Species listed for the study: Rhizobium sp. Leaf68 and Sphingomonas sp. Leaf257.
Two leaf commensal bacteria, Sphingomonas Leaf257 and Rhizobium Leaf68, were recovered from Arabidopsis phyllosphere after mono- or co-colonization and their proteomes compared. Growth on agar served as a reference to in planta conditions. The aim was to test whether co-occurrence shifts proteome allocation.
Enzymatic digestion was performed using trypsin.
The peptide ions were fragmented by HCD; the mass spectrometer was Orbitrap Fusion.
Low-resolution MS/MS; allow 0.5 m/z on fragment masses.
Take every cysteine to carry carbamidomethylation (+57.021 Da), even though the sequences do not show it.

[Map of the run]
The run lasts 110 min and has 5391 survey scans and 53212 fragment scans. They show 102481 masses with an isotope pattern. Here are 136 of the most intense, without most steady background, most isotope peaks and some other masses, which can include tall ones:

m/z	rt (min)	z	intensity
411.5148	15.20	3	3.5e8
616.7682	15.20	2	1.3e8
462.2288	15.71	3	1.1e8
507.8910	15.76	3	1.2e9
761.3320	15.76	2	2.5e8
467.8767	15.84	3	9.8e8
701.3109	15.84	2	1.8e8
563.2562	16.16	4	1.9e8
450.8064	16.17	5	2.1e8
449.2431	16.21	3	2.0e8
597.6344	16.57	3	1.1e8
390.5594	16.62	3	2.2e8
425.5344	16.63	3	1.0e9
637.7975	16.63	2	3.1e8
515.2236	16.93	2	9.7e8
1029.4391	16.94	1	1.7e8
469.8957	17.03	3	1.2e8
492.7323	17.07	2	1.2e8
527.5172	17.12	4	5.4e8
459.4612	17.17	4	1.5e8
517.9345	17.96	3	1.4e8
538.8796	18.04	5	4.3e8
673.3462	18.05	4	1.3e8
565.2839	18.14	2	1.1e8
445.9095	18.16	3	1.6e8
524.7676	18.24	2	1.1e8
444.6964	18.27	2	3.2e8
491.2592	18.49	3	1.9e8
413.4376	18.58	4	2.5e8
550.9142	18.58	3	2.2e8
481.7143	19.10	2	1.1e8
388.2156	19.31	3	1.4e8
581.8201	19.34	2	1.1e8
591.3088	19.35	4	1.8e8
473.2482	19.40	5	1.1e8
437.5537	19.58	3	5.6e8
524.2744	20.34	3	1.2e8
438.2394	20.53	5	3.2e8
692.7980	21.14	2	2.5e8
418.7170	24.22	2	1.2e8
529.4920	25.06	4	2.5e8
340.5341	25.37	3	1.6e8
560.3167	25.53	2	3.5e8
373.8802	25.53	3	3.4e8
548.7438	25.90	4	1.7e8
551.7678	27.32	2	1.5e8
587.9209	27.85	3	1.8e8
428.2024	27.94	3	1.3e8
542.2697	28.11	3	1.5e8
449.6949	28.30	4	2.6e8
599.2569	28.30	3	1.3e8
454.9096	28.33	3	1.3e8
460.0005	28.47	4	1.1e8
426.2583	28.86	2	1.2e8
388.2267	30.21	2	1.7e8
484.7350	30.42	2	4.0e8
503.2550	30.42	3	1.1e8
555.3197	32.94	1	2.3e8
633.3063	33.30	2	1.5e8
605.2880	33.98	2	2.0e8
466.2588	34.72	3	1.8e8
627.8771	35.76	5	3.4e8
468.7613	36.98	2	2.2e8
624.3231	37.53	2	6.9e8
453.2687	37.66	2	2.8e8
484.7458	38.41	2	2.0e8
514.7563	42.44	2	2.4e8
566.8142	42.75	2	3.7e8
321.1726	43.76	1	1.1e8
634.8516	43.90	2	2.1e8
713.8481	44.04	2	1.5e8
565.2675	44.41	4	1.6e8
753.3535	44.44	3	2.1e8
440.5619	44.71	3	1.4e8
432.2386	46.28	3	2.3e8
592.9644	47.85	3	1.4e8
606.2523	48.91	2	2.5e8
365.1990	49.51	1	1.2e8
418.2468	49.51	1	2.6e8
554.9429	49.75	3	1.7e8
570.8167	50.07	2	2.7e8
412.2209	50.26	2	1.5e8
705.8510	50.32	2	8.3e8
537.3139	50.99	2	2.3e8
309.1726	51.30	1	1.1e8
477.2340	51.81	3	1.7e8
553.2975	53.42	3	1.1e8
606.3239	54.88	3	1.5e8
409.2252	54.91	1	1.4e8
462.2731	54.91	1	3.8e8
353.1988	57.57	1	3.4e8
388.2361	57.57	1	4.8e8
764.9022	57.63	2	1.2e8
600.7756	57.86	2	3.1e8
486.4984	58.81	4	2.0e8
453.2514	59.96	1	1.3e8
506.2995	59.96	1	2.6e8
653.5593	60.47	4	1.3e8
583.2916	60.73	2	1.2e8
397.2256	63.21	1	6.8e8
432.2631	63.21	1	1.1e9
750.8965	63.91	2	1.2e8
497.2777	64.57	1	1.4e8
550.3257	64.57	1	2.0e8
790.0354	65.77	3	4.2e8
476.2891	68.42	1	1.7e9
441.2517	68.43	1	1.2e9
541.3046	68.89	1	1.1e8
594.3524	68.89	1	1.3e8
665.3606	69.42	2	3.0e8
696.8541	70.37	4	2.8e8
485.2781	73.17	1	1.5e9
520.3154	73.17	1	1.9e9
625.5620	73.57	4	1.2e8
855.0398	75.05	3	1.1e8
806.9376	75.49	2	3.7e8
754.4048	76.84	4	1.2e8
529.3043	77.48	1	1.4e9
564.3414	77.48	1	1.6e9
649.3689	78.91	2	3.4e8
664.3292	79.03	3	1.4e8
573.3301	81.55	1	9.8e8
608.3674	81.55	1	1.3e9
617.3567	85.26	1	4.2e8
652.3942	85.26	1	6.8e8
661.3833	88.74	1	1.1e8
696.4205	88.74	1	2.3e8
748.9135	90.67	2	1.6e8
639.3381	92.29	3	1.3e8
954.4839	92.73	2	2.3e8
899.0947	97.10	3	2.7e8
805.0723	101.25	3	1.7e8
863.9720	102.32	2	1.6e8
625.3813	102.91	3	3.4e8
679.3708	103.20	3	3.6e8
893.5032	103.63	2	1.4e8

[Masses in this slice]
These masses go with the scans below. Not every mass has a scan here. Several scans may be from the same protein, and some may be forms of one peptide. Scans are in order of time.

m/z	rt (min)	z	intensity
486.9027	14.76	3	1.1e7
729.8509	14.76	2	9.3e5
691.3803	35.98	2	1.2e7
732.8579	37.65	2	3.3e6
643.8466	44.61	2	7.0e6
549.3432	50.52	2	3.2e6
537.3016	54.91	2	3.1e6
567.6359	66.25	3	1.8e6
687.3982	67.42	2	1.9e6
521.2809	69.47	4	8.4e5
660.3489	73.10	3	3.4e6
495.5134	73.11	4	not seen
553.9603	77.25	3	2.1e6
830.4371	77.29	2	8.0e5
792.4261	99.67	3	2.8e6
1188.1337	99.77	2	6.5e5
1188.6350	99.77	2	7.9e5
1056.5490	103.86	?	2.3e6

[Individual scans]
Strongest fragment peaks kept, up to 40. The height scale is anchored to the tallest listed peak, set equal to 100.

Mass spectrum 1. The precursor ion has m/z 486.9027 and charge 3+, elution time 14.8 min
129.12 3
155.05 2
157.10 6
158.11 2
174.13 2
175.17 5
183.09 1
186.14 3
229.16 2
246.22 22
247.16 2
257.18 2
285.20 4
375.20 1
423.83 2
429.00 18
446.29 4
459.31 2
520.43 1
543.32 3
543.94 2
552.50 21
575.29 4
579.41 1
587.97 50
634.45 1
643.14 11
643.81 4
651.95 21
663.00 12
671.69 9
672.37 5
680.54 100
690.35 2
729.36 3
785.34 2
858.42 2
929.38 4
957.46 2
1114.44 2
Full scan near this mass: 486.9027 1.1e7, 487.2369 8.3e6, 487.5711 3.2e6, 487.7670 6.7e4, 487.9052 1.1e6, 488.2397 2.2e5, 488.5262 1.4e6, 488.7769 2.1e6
Assigned peaks: 680.54 = y13 2+, 587.97 = y11 2+, 246.22 = y2, 651.95 = y12 2+, 552.50 = y10 2+, 643.14 = b13 2+ or y12-H2O 2+, 671.69 = y13-H2O 2+ or y13-NH3 2+, 672.37 = y6-H2O, 175.17 = y1, 285.20 = b3, 575.29 = y5, 446.29 = y4, 129.12 = a2, 257.18 = a3, 690.35 = y6, 459.31 = y8 2+, 423.83 = y7 2+, 375.20 = y3
Peptide call: VGQAEGARDEAEAR
Probability: 0.99
Source protein: Efflux transporter outer membrane subunit (N4G62_05425, A0ABU5LP10, Sphingomonas sanguinis)

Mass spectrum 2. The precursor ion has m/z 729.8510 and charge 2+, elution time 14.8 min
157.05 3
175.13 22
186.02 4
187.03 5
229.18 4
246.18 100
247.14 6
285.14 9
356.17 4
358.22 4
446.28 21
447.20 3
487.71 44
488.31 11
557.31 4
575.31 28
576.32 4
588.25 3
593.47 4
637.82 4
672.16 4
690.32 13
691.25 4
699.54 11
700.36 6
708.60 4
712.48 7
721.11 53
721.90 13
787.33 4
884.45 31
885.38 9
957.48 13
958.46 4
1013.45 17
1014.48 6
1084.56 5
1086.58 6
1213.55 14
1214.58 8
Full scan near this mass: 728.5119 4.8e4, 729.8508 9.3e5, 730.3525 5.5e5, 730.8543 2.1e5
The same neutral mass as scan 1, at another charge and at about the same time. The peaks in common include scan 1's b3, y1, y2, y4, y5, y6 and y11 2+.
Assigned peaks: 246.18 = y2, 721.11 = precursor-H2O 2+, 487.71 = y9 2+, 884.45 = b9, 575.31 = y5, 175.13 = y1, 446.28 = y4, 1013.45 = b10, 1213.55 = b12, 690.32 = y6, 957.48 = y9-NH3, 885.38 = b9 13C, 285.14 = b3, 1214.58 = b12 13C, 1086.58 = y10-NH3, 1014.48 = b10 13C, 1084.56 = b11, 557.31 = y5-H2O, 958.46 = y9-NH3 13C, 229.18 = y2-NH3, 691.25 = y6 13C, 576.32 = y5 13C, 358.22 = y3-NH3, 356.17 = b4, 447.20 = y4 13C, 588.25 = y11 2+
Peptide call: VGQAEGARDEAEAR
Probability: 0.99
Source protein: Efflux transporter outer membrane subunit (N4G62_05425, A0ABU5LP10, Sphingomonas sanguinis)

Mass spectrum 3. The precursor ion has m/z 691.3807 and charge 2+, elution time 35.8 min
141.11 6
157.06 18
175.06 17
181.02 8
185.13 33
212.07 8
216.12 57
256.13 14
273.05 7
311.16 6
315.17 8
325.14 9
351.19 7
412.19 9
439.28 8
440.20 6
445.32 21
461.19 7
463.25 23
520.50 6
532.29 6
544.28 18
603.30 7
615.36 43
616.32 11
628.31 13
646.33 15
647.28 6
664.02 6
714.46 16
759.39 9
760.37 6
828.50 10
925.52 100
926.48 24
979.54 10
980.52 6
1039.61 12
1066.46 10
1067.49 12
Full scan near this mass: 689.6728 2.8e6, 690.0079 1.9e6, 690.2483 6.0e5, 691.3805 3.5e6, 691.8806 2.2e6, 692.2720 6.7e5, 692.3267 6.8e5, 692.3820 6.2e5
Assigned peaks: 925.52 = y9, 615.36 = y6, 185.13 = b2, 926.48 = y9 13C, 463.25 = y9 2+, 445.32 = y4, 157.06 = y1-H2O or a2, 544.28 = y5, 175.06 = y1, 714.46 = y7, 256.13 = b3, 1039.61 = y10, 616.32 = y6 13C, 828.50 = y8, 325.14 = b4-H2O, 315.17 = a4, 439.28 = b5-H2O, 520.50 = y10 2+
Peptide call: ALASNPNVAVAQAR
Probability: 0.99
Source protein: Efflux transporter outer membrane subunit (N4G62_05425, A0ABU5LP10, Sphingomonas sanguinis)

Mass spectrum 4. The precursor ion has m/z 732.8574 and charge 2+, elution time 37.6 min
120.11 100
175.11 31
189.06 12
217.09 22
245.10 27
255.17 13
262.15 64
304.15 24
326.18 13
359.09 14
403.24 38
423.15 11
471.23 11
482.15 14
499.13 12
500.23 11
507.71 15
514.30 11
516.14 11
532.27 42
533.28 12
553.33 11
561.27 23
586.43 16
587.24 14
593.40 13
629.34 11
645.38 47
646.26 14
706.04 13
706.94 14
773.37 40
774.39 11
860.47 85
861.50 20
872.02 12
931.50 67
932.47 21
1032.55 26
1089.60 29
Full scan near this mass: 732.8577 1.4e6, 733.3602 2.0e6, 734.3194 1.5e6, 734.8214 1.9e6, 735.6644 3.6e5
Assigned peaks: 860.47 = y7, 931.50 = y8, 262.15 = b2, 645.38 = y5, 532.27 = y4, 773.37 = y6, 403.24 = y3, 175.11 = y1, 1089.60 = y10, 245.10 = b2-NH3, 1032.55 = y9, 304.15 = y2, 932.47 = y8 13C, 861.50 = y7 13C, 646.26 = y5 13C, 359.09 = b3-NH3, 593.40 = y11-H2O 2+, 533.28 = y4 13C, 774.39 = y6 13C, 514.30 = y4-H2O, 516.14 = b5-H2O
Peptide call: FNNGTASQLEVER
Probability: 0.99
Source protein: Efflux transporter outer membrane subunit (N4G62_05425, A0ABU5LP10, Sphingomonas sanguinis)

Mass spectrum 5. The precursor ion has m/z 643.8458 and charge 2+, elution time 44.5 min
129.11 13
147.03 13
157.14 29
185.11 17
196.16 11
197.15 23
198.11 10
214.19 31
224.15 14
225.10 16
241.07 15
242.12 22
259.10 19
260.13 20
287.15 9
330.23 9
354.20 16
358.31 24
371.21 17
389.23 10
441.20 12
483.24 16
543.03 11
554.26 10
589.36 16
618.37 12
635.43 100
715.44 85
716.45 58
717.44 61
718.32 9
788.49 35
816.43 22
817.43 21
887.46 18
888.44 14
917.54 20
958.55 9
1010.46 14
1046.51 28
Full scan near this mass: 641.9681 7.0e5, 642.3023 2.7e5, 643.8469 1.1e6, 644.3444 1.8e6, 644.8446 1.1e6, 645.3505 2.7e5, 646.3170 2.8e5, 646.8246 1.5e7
Assigned peaks: 715.44 = y7, 214.19 = a3, 157.14 = a2 or y1-H2O, 358.31 = y7 2+, 242.12 = b3, 816.43 = y8, 887.46 = y9, 185.11 = b2, 224.15 = b3-H2O, 618.37 = y6, 554.26 = b7-H2O, 958.55 = y10
Peptide call: AIGSAATPPAGFAR
Probability: 0.98
Source protein: Efflux transporter outer membrane subunit (N4G62_05425, A0ABU5LP10, Sphingomonas sanguinis)

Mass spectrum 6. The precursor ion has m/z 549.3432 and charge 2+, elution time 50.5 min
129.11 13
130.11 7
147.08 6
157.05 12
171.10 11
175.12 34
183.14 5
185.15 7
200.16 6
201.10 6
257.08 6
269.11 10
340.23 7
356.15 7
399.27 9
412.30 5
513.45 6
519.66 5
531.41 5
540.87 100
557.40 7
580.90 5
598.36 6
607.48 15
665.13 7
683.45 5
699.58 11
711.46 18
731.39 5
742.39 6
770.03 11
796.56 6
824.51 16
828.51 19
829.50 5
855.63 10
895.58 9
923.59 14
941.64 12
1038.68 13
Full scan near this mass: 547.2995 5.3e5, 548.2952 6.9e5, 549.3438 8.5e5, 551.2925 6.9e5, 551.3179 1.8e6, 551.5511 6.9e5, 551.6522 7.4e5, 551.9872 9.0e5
Assigned peaks: 175.12 = y1, 828.51 = y8, 711.46 = b7, 824.51 = b8, 923.59 = b9, 129.11 = a1, 157.05 = y1-H2O, 941.64 = y9, 699.58 = y7, 399.27 = b3, 895.58 = a9, 557.40 = y5, 796.56 = a8, 598.36 = b6, 683.45 = a7, 829.50 = y8 13C
Peptide call: RLEAAGLLVR
Probability: 0.99
Source protein: MarR family transcriptional regulator (N4G62_05530, A0ABU5LNH4, Sphingomonas sanguinis)

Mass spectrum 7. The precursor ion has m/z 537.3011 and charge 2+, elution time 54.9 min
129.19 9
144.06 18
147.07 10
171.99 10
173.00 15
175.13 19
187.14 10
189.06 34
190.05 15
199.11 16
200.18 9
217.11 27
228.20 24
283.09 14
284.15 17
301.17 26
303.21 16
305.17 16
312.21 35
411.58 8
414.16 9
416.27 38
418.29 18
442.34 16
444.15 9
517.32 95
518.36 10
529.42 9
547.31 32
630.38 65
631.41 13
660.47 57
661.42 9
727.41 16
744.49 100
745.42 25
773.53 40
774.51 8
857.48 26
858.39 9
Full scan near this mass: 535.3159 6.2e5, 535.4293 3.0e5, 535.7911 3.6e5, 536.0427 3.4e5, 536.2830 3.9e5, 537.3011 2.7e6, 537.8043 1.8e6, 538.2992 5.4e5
Assigned peaks: 744.49 = y6, 517.32 = y4, 630.38 = y5, 416.27 = y3, 312.21 = b3-H2O, 189.06 = a2, 217.11 = b2, 857.48 = y7, 745.42 = y6 13C, 175.13 = y1, 199.11 = b2-H2O, 303.21 = y2, 727.41 = y6-NH3, 631.41 = y5 13C, 518.36 = y4 13C, 444.15 = b4, 858.39 = y7 13C
Peptide call: DTLNLTLQR
Probability: 0.99
Source protein: Efflux transporter outer membrane subunit (N4G62_05425, A0ABU5LP10, Sphingomonas sanguinis)

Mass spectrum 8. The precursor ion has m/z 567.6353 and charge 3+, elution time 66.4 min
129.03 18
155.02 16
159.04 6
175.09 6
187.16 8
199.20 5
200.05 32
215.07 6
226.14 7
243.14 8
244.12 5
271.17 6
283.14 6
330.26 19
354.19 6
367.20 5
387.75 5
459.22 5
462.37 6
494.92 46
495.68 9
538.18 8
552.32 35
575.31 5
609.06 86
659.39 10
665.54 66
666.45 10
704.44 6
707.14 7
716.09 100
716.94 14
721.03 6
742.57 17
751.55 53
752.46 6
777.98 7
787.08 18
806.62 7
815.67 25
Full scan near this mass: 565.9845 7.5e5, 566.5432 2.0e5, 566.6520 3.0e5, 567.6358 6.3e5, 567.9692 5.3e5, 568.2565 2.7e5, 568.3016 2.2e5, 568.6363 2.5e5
Assigned peaks: 716.09 = y12 2+, 609.06 = y10 2+, 665.54 = y11 2+, 751.55 = y13 2+, 494.92 = y8 2+, 552.32 = y9 2+, 200.05 = b3, 815.67 = y15 2+, 330.26 = y5 2+ or y8 3+, 787.08 = y14 2+, 129.03 = b2, 742.57 = y13-H2O 2+, 659.39 = y5, 175.09 = y1, 271.17 = b4, 354.19 = b5-H2O, 387.75 = y6 2+, 459.22 = y3
Peptide call: AGAATLIDTLDAERQR
Probability: 0.99
Source protein: Efflux transporter outer membrane subunit (N4G62_05425, A0ABU5LP10, Sphingomonas sanguinis)

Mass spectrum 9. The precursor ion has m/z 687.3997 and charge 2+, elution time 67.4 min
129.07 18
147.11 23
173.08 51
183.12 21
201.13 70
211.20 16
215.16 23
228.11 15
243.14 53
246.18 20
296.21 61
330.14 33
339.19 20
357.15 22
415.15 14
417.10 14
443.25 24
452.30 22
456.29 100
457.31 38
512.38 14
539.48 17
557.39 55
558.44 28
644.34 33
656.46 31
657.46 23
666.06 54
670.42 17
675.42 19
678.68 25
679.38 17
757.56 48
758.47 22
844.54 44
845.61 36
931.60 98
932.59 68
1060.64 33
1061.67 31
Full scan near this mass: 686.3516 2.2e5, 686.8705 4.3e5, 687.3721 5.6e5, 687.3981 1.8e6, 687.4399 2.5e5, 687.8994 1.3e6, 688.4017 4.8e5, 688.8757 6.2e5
Assigned peaks: 456.29 = y4, 931.60 = y9, 201.13 = b2, 932.59 = y9 13C, 296.21 = b3-H2O, 557.39 = y5, 173.08 = a2, 757.56 = y7, 844.54 = y8, 457.31 = y4 13C, 1060.64 = y10, 656.46 = y6, 678.68 = precursor-H2O 2+, 443.25 = b4, 147.11 = y1, 758.47 = y7 13C, 183.12 = b2-H2O, 246.18 = y2, 129.07 = y1-H2O, 679.38 = precursor-NH3 2+, 228.11 = y2-H2O, 512.38 = b5-H2O
Peptide call: LSLESSTVTPLVK
Probability: 0.99
Source protein: MarR family transcriptional regulator (N4G62_05530, A0ABU5LNH4, Sphingomonas sanguinis)

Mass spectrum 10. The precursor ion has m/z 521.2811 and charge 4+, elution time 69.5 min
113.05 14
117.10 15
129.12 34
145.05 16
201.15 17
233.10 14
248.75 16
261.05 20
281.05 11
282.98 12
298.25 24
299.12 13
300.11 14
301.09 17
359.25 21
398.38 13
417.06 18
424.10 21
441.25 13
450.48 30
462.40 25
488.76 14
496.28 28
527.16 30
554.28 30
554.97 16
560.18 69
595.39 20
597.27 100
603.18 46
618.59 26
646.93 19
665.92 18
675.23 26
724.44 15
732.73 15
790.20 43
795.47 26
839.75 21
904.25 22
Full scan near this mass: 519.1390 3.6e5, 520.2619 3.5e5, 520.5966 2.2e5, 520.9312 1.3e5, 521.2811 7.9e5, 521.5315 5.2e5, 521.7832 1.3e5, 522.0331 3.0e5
Assigned peaks: 560.18 = y15 3+, 603.18 = y16 3+, 790.20 = y14 2+, 527.16 = y14 3+, 554.28 = y10 2+, 450.48 = y12 3+, 496.28 = y4, 618.59 = y11 2+, 675.23 = y12 2+, 795.47 = y7, 462.40 = y8 2+, 298.25 = y5 2+, 904.25 = y16 2+, 839.75 = y15 2+, 359.25 = y3, 595.39 = y5, 646.93 = y17 3+, 665.92 = y18 3+ or y12-H2O 2+, 145.05 = b2, 248.75 = y4 2+, 724.44 = y6, 732.73 = y13 2+, 117.10 = a2, 398.38 = y7 2+
Peptide call: SGMEVDDLKALKAEVHALR
Probability: 0.99
Source protein: MarR family transcriptional regulator (N4G62_05530, A0ABU5LNH4, Sphingomonas sanguinis)

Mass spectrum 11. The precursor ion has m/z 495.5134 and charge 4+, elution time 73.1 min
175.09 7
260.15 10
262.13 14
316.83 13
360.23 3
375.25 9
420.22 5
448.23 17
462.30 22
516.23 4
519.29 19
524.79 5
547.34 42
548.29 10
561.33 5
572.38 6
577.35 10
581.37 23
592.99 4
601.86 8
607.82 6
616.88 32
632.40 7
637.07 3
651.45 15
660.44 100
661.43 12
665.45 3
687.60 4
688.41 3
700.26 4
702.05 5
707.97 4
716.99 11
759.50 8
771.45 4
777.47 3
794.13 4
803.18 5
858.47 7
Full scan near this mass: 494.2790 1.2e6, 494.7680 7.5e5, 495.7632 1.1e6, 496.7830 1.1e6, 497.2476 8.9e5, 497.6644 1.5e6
Assigned peaks: 660.44 = b6 or y12 2+, 547.34 = b5, 616.88 = y11 2+, 581.37 = y10 2+, 462.30 = y4, 519.29 = a5, 448.23 = b4, 651.45 = y12-H2O 2+, 262.13 = y2, 716.99 = y13 2+, 577.35 = y5, 548.29 = b5 13C, 375.25 = y3, 759.50 = b14 2+, 601.86 = b11 2+, 175.09 = y1, 632.40 = a6, 572.38 = y10-H2O 2+, 607.82 = y11-H2O 2+, 702.05 = b13 2+, 420.22 = a4, 524.79 = y9 2+, 707.97 = y13-H2O 2+, 592.99 = b11-H2O 2+, 777.47 = y7, 360.23 = b3-NH3
Peptide call: YRGAVLSALRDAEDSLSR
Probability: 0.99
Source protein: Efflux transporter outer membrane subunit (N4G62_05425, A0ABU5LP10, Sphingomonas sanguinis)

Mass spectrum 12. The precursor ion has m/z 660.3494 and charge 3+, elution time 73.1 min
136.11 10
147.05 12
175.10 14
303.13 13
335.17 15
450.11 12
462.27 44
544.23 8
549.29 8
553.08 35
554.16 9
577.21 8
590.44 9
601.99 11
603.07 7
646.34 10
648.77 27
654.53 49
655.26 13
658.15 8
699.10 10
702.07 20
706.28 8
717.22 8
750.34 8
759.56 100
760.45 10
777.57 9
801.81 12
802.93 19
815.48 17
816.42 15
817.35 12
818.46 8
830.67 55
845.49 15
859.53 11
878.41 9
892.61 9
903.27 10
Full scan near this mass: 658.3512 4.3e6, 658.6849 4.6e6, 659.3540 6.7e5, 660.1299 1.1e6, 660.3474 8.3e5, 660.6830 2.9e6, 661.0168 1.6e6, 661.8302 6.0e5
Same neutral mass as scan 11, in a different charge state and at about the same time. The peaks in common include scan 11's b11 2+, b13 2+, b14 2+, y1, y4, y5, y7 and y13 2+.
Assigned peaks: 759.56 = b14 2+, 830.67 = y16 2+, 654.53 = precursor-H2O 3+, 462.27 = y4, 702.07 = b13 2+, 802.93 = b15 2+, 175.10 = y1, 303.13 = b2-NH3, 801.81 = y15 2+, 859.53 = b16 2+, 601.99 = b11 2+, 903.27 = b17 2+, 136.11 = immonium Y, 892.61 = y8, 777.57 = y7, 577.21 = y5, 717.22 = y13 2+, 544.23 = b10 2+, 750.34 = b14-H2O 2+, 706.28 = y6
Peptide call: YRGAVLSALRDAEDSLSR
Probability: 0.99
Source protein: Efflux transporter outer membrane subunit (N4G62_05425, A0ABU5LP10, Sphingomonas sanguinis)

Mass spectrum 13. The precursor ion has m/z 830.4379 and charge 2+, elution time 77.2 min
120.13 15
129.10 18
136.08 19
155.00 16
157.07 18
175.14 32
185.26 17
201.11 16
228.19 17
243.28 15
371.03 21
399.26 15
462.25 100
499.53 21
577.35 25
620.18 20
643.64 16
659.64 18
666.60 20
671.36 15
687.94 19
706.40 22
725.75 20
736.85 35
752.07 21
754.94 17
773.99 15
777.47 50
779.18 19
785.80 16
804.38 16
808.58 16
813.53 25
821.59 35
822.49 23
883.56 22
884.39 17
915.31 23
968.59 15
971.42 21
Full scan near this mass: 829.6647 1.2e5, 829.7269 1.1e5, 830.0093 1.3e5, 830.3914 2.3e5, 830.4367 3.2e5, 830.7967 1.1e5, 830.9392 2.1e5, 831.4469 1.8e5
Compared with scan 11, the neutral mass is about 319.16 Da lighter. Recurring here: that scan's y1, y4, y5 and y7. Shifted by that mass: scan 11's b4 to 129.10 (b2 here), b5 to 228.19 (b3 here).
Assigned peaks: 462.25 = y4, 777.47 = y7, 821.59 = precursor-H2O 2+, 175.14 = y1, 577.35 = y5, 706.40 = y6, 883.56 = b9, 157.07 = y1-H2O, 129.10 = b2, 228.19 = b3
Peptide call: GAVLSALRDAEDSLSR
Probability: 0.99
Source protein: Efflux transporter outer membrane subunit (N4G62_05425, A0ABU5LP10, Sphingomonas sanguinis)

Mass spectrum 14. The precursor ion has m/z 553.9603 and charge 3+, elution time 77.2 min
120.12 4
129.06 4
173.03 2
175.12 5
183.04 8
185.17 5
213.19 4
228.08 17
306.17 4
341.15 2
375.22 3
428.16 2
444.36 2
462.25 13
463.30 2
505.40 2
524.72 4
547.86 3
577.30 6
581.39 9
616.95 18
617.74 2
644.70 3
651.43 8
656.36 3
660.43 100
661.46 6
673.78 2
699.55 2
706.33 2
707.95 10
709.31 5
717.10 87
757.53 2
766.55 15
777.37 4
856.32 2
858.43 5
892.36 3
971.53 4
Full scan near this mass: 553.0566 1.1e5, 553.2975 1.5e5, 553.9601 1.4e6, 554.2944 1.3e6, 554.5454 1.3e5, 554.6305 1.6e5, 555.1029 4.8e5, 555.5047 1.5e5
The same neutral mass as scan 13, in a different charge state and at about the same time. Recurring here: scan 13's b2, b3, y1, y4, y5, y6 and y7.
Assigned peaks: 660.43 = y12 2+, 717.10 = y13 2+, 616.95 = y11 2+, 228.08 = b3, 766.55 = y14 2+, 462.25 = y4, 707.95 = y13-H2O 2+, 581.39 = y10 2+, 651.43 = y12-H2O 2+, 577.30 = y5, 175.12 = y1, 777.37 = y7, 129.06 = b2, 524.72 = y9 2+, 375.22 = y3, 892.36 = y8, 341.15 = b4, 463.30 = y4 13C, 757.53 = y14-H2O 2+, 428.16 = b5, 706.33 = y6
Peptide call: GAVLSALRDAEDSLSR
Probability: 0.99
Source protein: Efflux transporter outer membrane subunit (N4G62_05425, A0ABU5LP10, Sphingomonas sanguinis)

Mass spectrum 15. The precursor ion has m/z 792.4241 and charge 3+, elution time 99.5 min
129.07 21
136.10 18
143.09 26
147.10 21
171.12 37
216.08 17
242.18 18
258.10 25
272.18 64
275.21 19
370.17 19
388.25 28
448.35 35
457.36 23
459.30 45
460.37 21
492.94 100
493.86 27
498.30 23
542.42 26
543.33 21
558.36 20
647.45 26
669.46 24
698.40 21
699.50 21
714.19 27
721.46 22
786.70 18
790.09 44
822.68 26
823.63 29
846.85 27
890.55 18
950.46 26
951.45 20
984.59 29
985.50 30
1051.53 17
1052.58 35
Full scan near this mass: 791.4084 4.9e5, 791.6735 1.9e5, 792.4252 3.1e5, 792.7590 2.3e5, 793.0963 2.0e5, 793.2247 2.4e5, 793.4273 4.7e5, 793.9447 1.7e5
Assigned peaks: 492.94 = b10 2+, 459.30 = y4, 171.12 = b2, 985.50 = b20-H2O 2+, 984.59 = b10, 388.25 = y3, 542.42 = b11 2+, 143.09 = a2, 950.46 = y8, 258.10 = y2-NH3, 498.30 = b5, 457.36 = b9 2+, 721.46 = y6, 698.40 = b7, 147.10 = y1, 129.07 = y1-H2O, 558.36 = y5, 370.17 = b4, 275.21 = y2, 786.70 = precursor-H2O 3+, 136.10 = immonium Y, 242.18 = b3, 1051.53 = y9
Peptide call: VAAQQSLSQAVAGLTNDYVALQK
Probability: 0.99
Source protein: Efflux transporter outer membrane subunit (N4G62_05425, A0ABU5LP10, Sphingomonas sanguinis)

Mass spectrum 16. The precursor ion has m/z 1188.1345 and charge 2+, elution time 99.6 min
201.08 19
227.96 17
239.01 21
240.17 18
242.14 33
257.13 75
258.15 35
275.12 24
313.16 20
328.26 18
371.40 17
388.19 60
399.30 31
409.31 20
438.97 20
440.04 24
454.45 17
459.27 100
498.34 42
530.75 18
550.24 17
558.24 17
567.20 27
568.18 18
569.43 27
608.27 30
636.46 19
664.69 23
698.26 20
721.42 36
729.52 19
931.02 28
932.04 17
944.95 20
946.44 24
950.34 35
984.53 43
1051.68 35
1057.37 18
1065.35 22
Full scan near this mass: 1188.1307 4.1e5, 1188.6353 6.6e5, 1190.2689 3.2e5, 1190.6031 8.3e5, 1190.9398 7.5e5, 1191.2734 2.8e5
Same neutral mass as scan 15, in a different charge state and at about the same time. Recurring here: scan 15's b10, y2, y3, y4, y5, y6, y8 and y9.
Assigned peaks: 459.27 = y4, 257.13 = y2-H2O, 388.19 = y3, 984.53 = b10, 498.34 = b5, 721.42 = y6, 950.34 = y8, 1051.68 = y9, 242.14 = b3, 567.20 = b6-H2O, 275.12 = y2, 698.26 = b7, 558.24 = y5
Peptide call: VAAQQSLSQAVAGLTNDYVALQK
Probability: 0.99
Source protein: Efflux transporter outer membrane subunit (N4G62_05425, A0ABU5LP10, Sphingomonas sanguinis)

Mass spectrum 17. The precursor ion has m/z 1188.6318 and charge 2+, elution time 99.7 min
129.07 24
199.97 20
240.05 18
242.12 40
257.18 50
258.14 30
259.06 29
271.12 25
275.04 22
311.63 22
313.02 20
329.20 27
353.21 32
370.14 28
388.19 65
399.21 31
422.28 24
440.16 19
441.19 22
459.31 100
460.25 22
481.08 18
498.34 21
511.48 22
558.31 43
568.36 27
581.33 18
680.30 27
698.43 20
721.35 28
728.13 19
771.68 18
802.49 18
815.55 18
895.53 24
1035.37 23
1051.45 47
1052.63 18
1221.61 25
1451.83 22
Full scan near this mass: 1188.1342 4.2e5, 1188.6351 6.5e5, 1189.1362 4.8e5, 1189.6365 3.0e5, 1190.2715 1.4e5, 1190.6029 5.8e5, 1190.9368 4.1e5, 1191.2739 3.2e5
Assigned peaks: 459.31 = y4, 388.19 = y3, 257.18 = y2-H2O, 1051.45 = y9, 558.31 = y5, 242.12 = b3, 353.21 = b4-NH3, 721.35 = y6, 370.14 = b4, 680.30 = b7-H2O, 568.36 = b6-NH3, 1221.61 = y11, 895.53 = b9-H2O, 129.07 = y1-H2O, 275.04 = y2, 441.19 = y4-H2O, 460.25 = y4 13C, 498.34 = b5, 698.43 = b7, 481.08 = b5-NH3, 1052.63 = y9 13C
Peptide call: VAAQQSLSQAVAGLTNDYVALQK via the M+1 peak
Probability: 0.98
Source protein: Efflux transporter outer membrane subunit (N4G62_05425, A0ABU5LP10, Sphingomonas sanguinis)

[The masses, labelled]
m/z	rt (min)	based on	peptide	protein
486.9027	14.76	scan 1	VGQAEGARDEAEAR	Efflux transporter outer membrane subunit (A0ABU5LP10)
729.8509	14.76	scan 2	VGQAEGARDEAEAR	Efflux transporter outer membrane subunit (A0ABU5LP10)
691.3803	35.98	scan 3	ALASNPNVAVAQAR	Efflux transporter outer membrane subunit (A0ABU5LP10)
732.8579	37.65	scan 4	FNNGTASQLEVER	Efflux transporter outer membrane subunit (A0ABU5LP10)
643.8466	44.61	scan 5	AIGSAATPPAGFAR	Efflux transporter outer membrane subunit (A0ABU5LP10)
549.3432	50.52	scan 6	RLEAAGLLVR	MarR family transcriptional regulator (A0ABU5LNH4)
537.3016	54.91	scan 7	DTLNLTLQR	Efflux transporter outer membrane subunit (A0ABU5LP10)
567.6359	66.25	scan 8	AGAATLIDTLDAERQR	Efflux transporter outer membrane subunit (A0ABU5LP10)
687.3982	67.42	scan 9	LSLESSTVTPLVK	MarR family transcriptional regulator (A0ABU5LNH4)
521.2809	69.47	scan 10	SGMEVDDLKALKAEVHALR	MarR family transcriptional regulator (A0ABU5LNH4)
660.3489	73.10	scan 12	YRGAVLSALRDAEDSLSR	Efflux transporter outer membrane subunit (A0ABU5LP10)
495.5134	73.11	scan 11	YRGAVLSALRDAEDSLSR	Efflux transporter outer membrane subunit (A0ABU5LP10)
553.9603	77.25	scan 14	GAVLSALRDAEDSLSR	Efflux transporter outer membrane subunit (A0ABU5LP10)
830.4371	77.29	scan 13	GAVLSALRDAEDSLSR	Efflux transporter outer membrane subunit (A0ABU5LP10)
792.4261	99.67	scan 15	VAAQQSLSQAVAGLTNDYVALQK	Efflux transporter outer membrane subunit (A0ABU5LP10)
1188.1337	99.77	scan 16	VAAQQSLSQAVAGLTNDYVALQK	Efflux transporter outer membrane subunit (A0ABU5LP10)
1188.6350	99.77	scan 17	VAAQQSLSQAVAGLTNDYVALQK via the M+1 peak	Efflux transporter outer membrane subunit (A0ABU5LP10)
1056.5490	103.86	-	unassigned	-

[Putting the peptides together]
- Scans 1, 2, 3, 4, 5, 7, 8, 11, 12, 13, 14, 15, 16 and 17: 9 peptides of Efflux transporter outer membrane subunit (N4G62_05425, A0ABU5LP10, Sphingomonas sanguinis). These scans cover residues 28-41, 72-85, 222-243, 381-412 and 443-481 of its 492 residues.
- Scans 6, 9 and 10: 3 peptides of MarR family transcriptional regulator (N4G62_05530, A0ABU5LNH4, Sphingomonas sanguinis). These scans cover residues 61-83 and 119-137 of its 148 residues.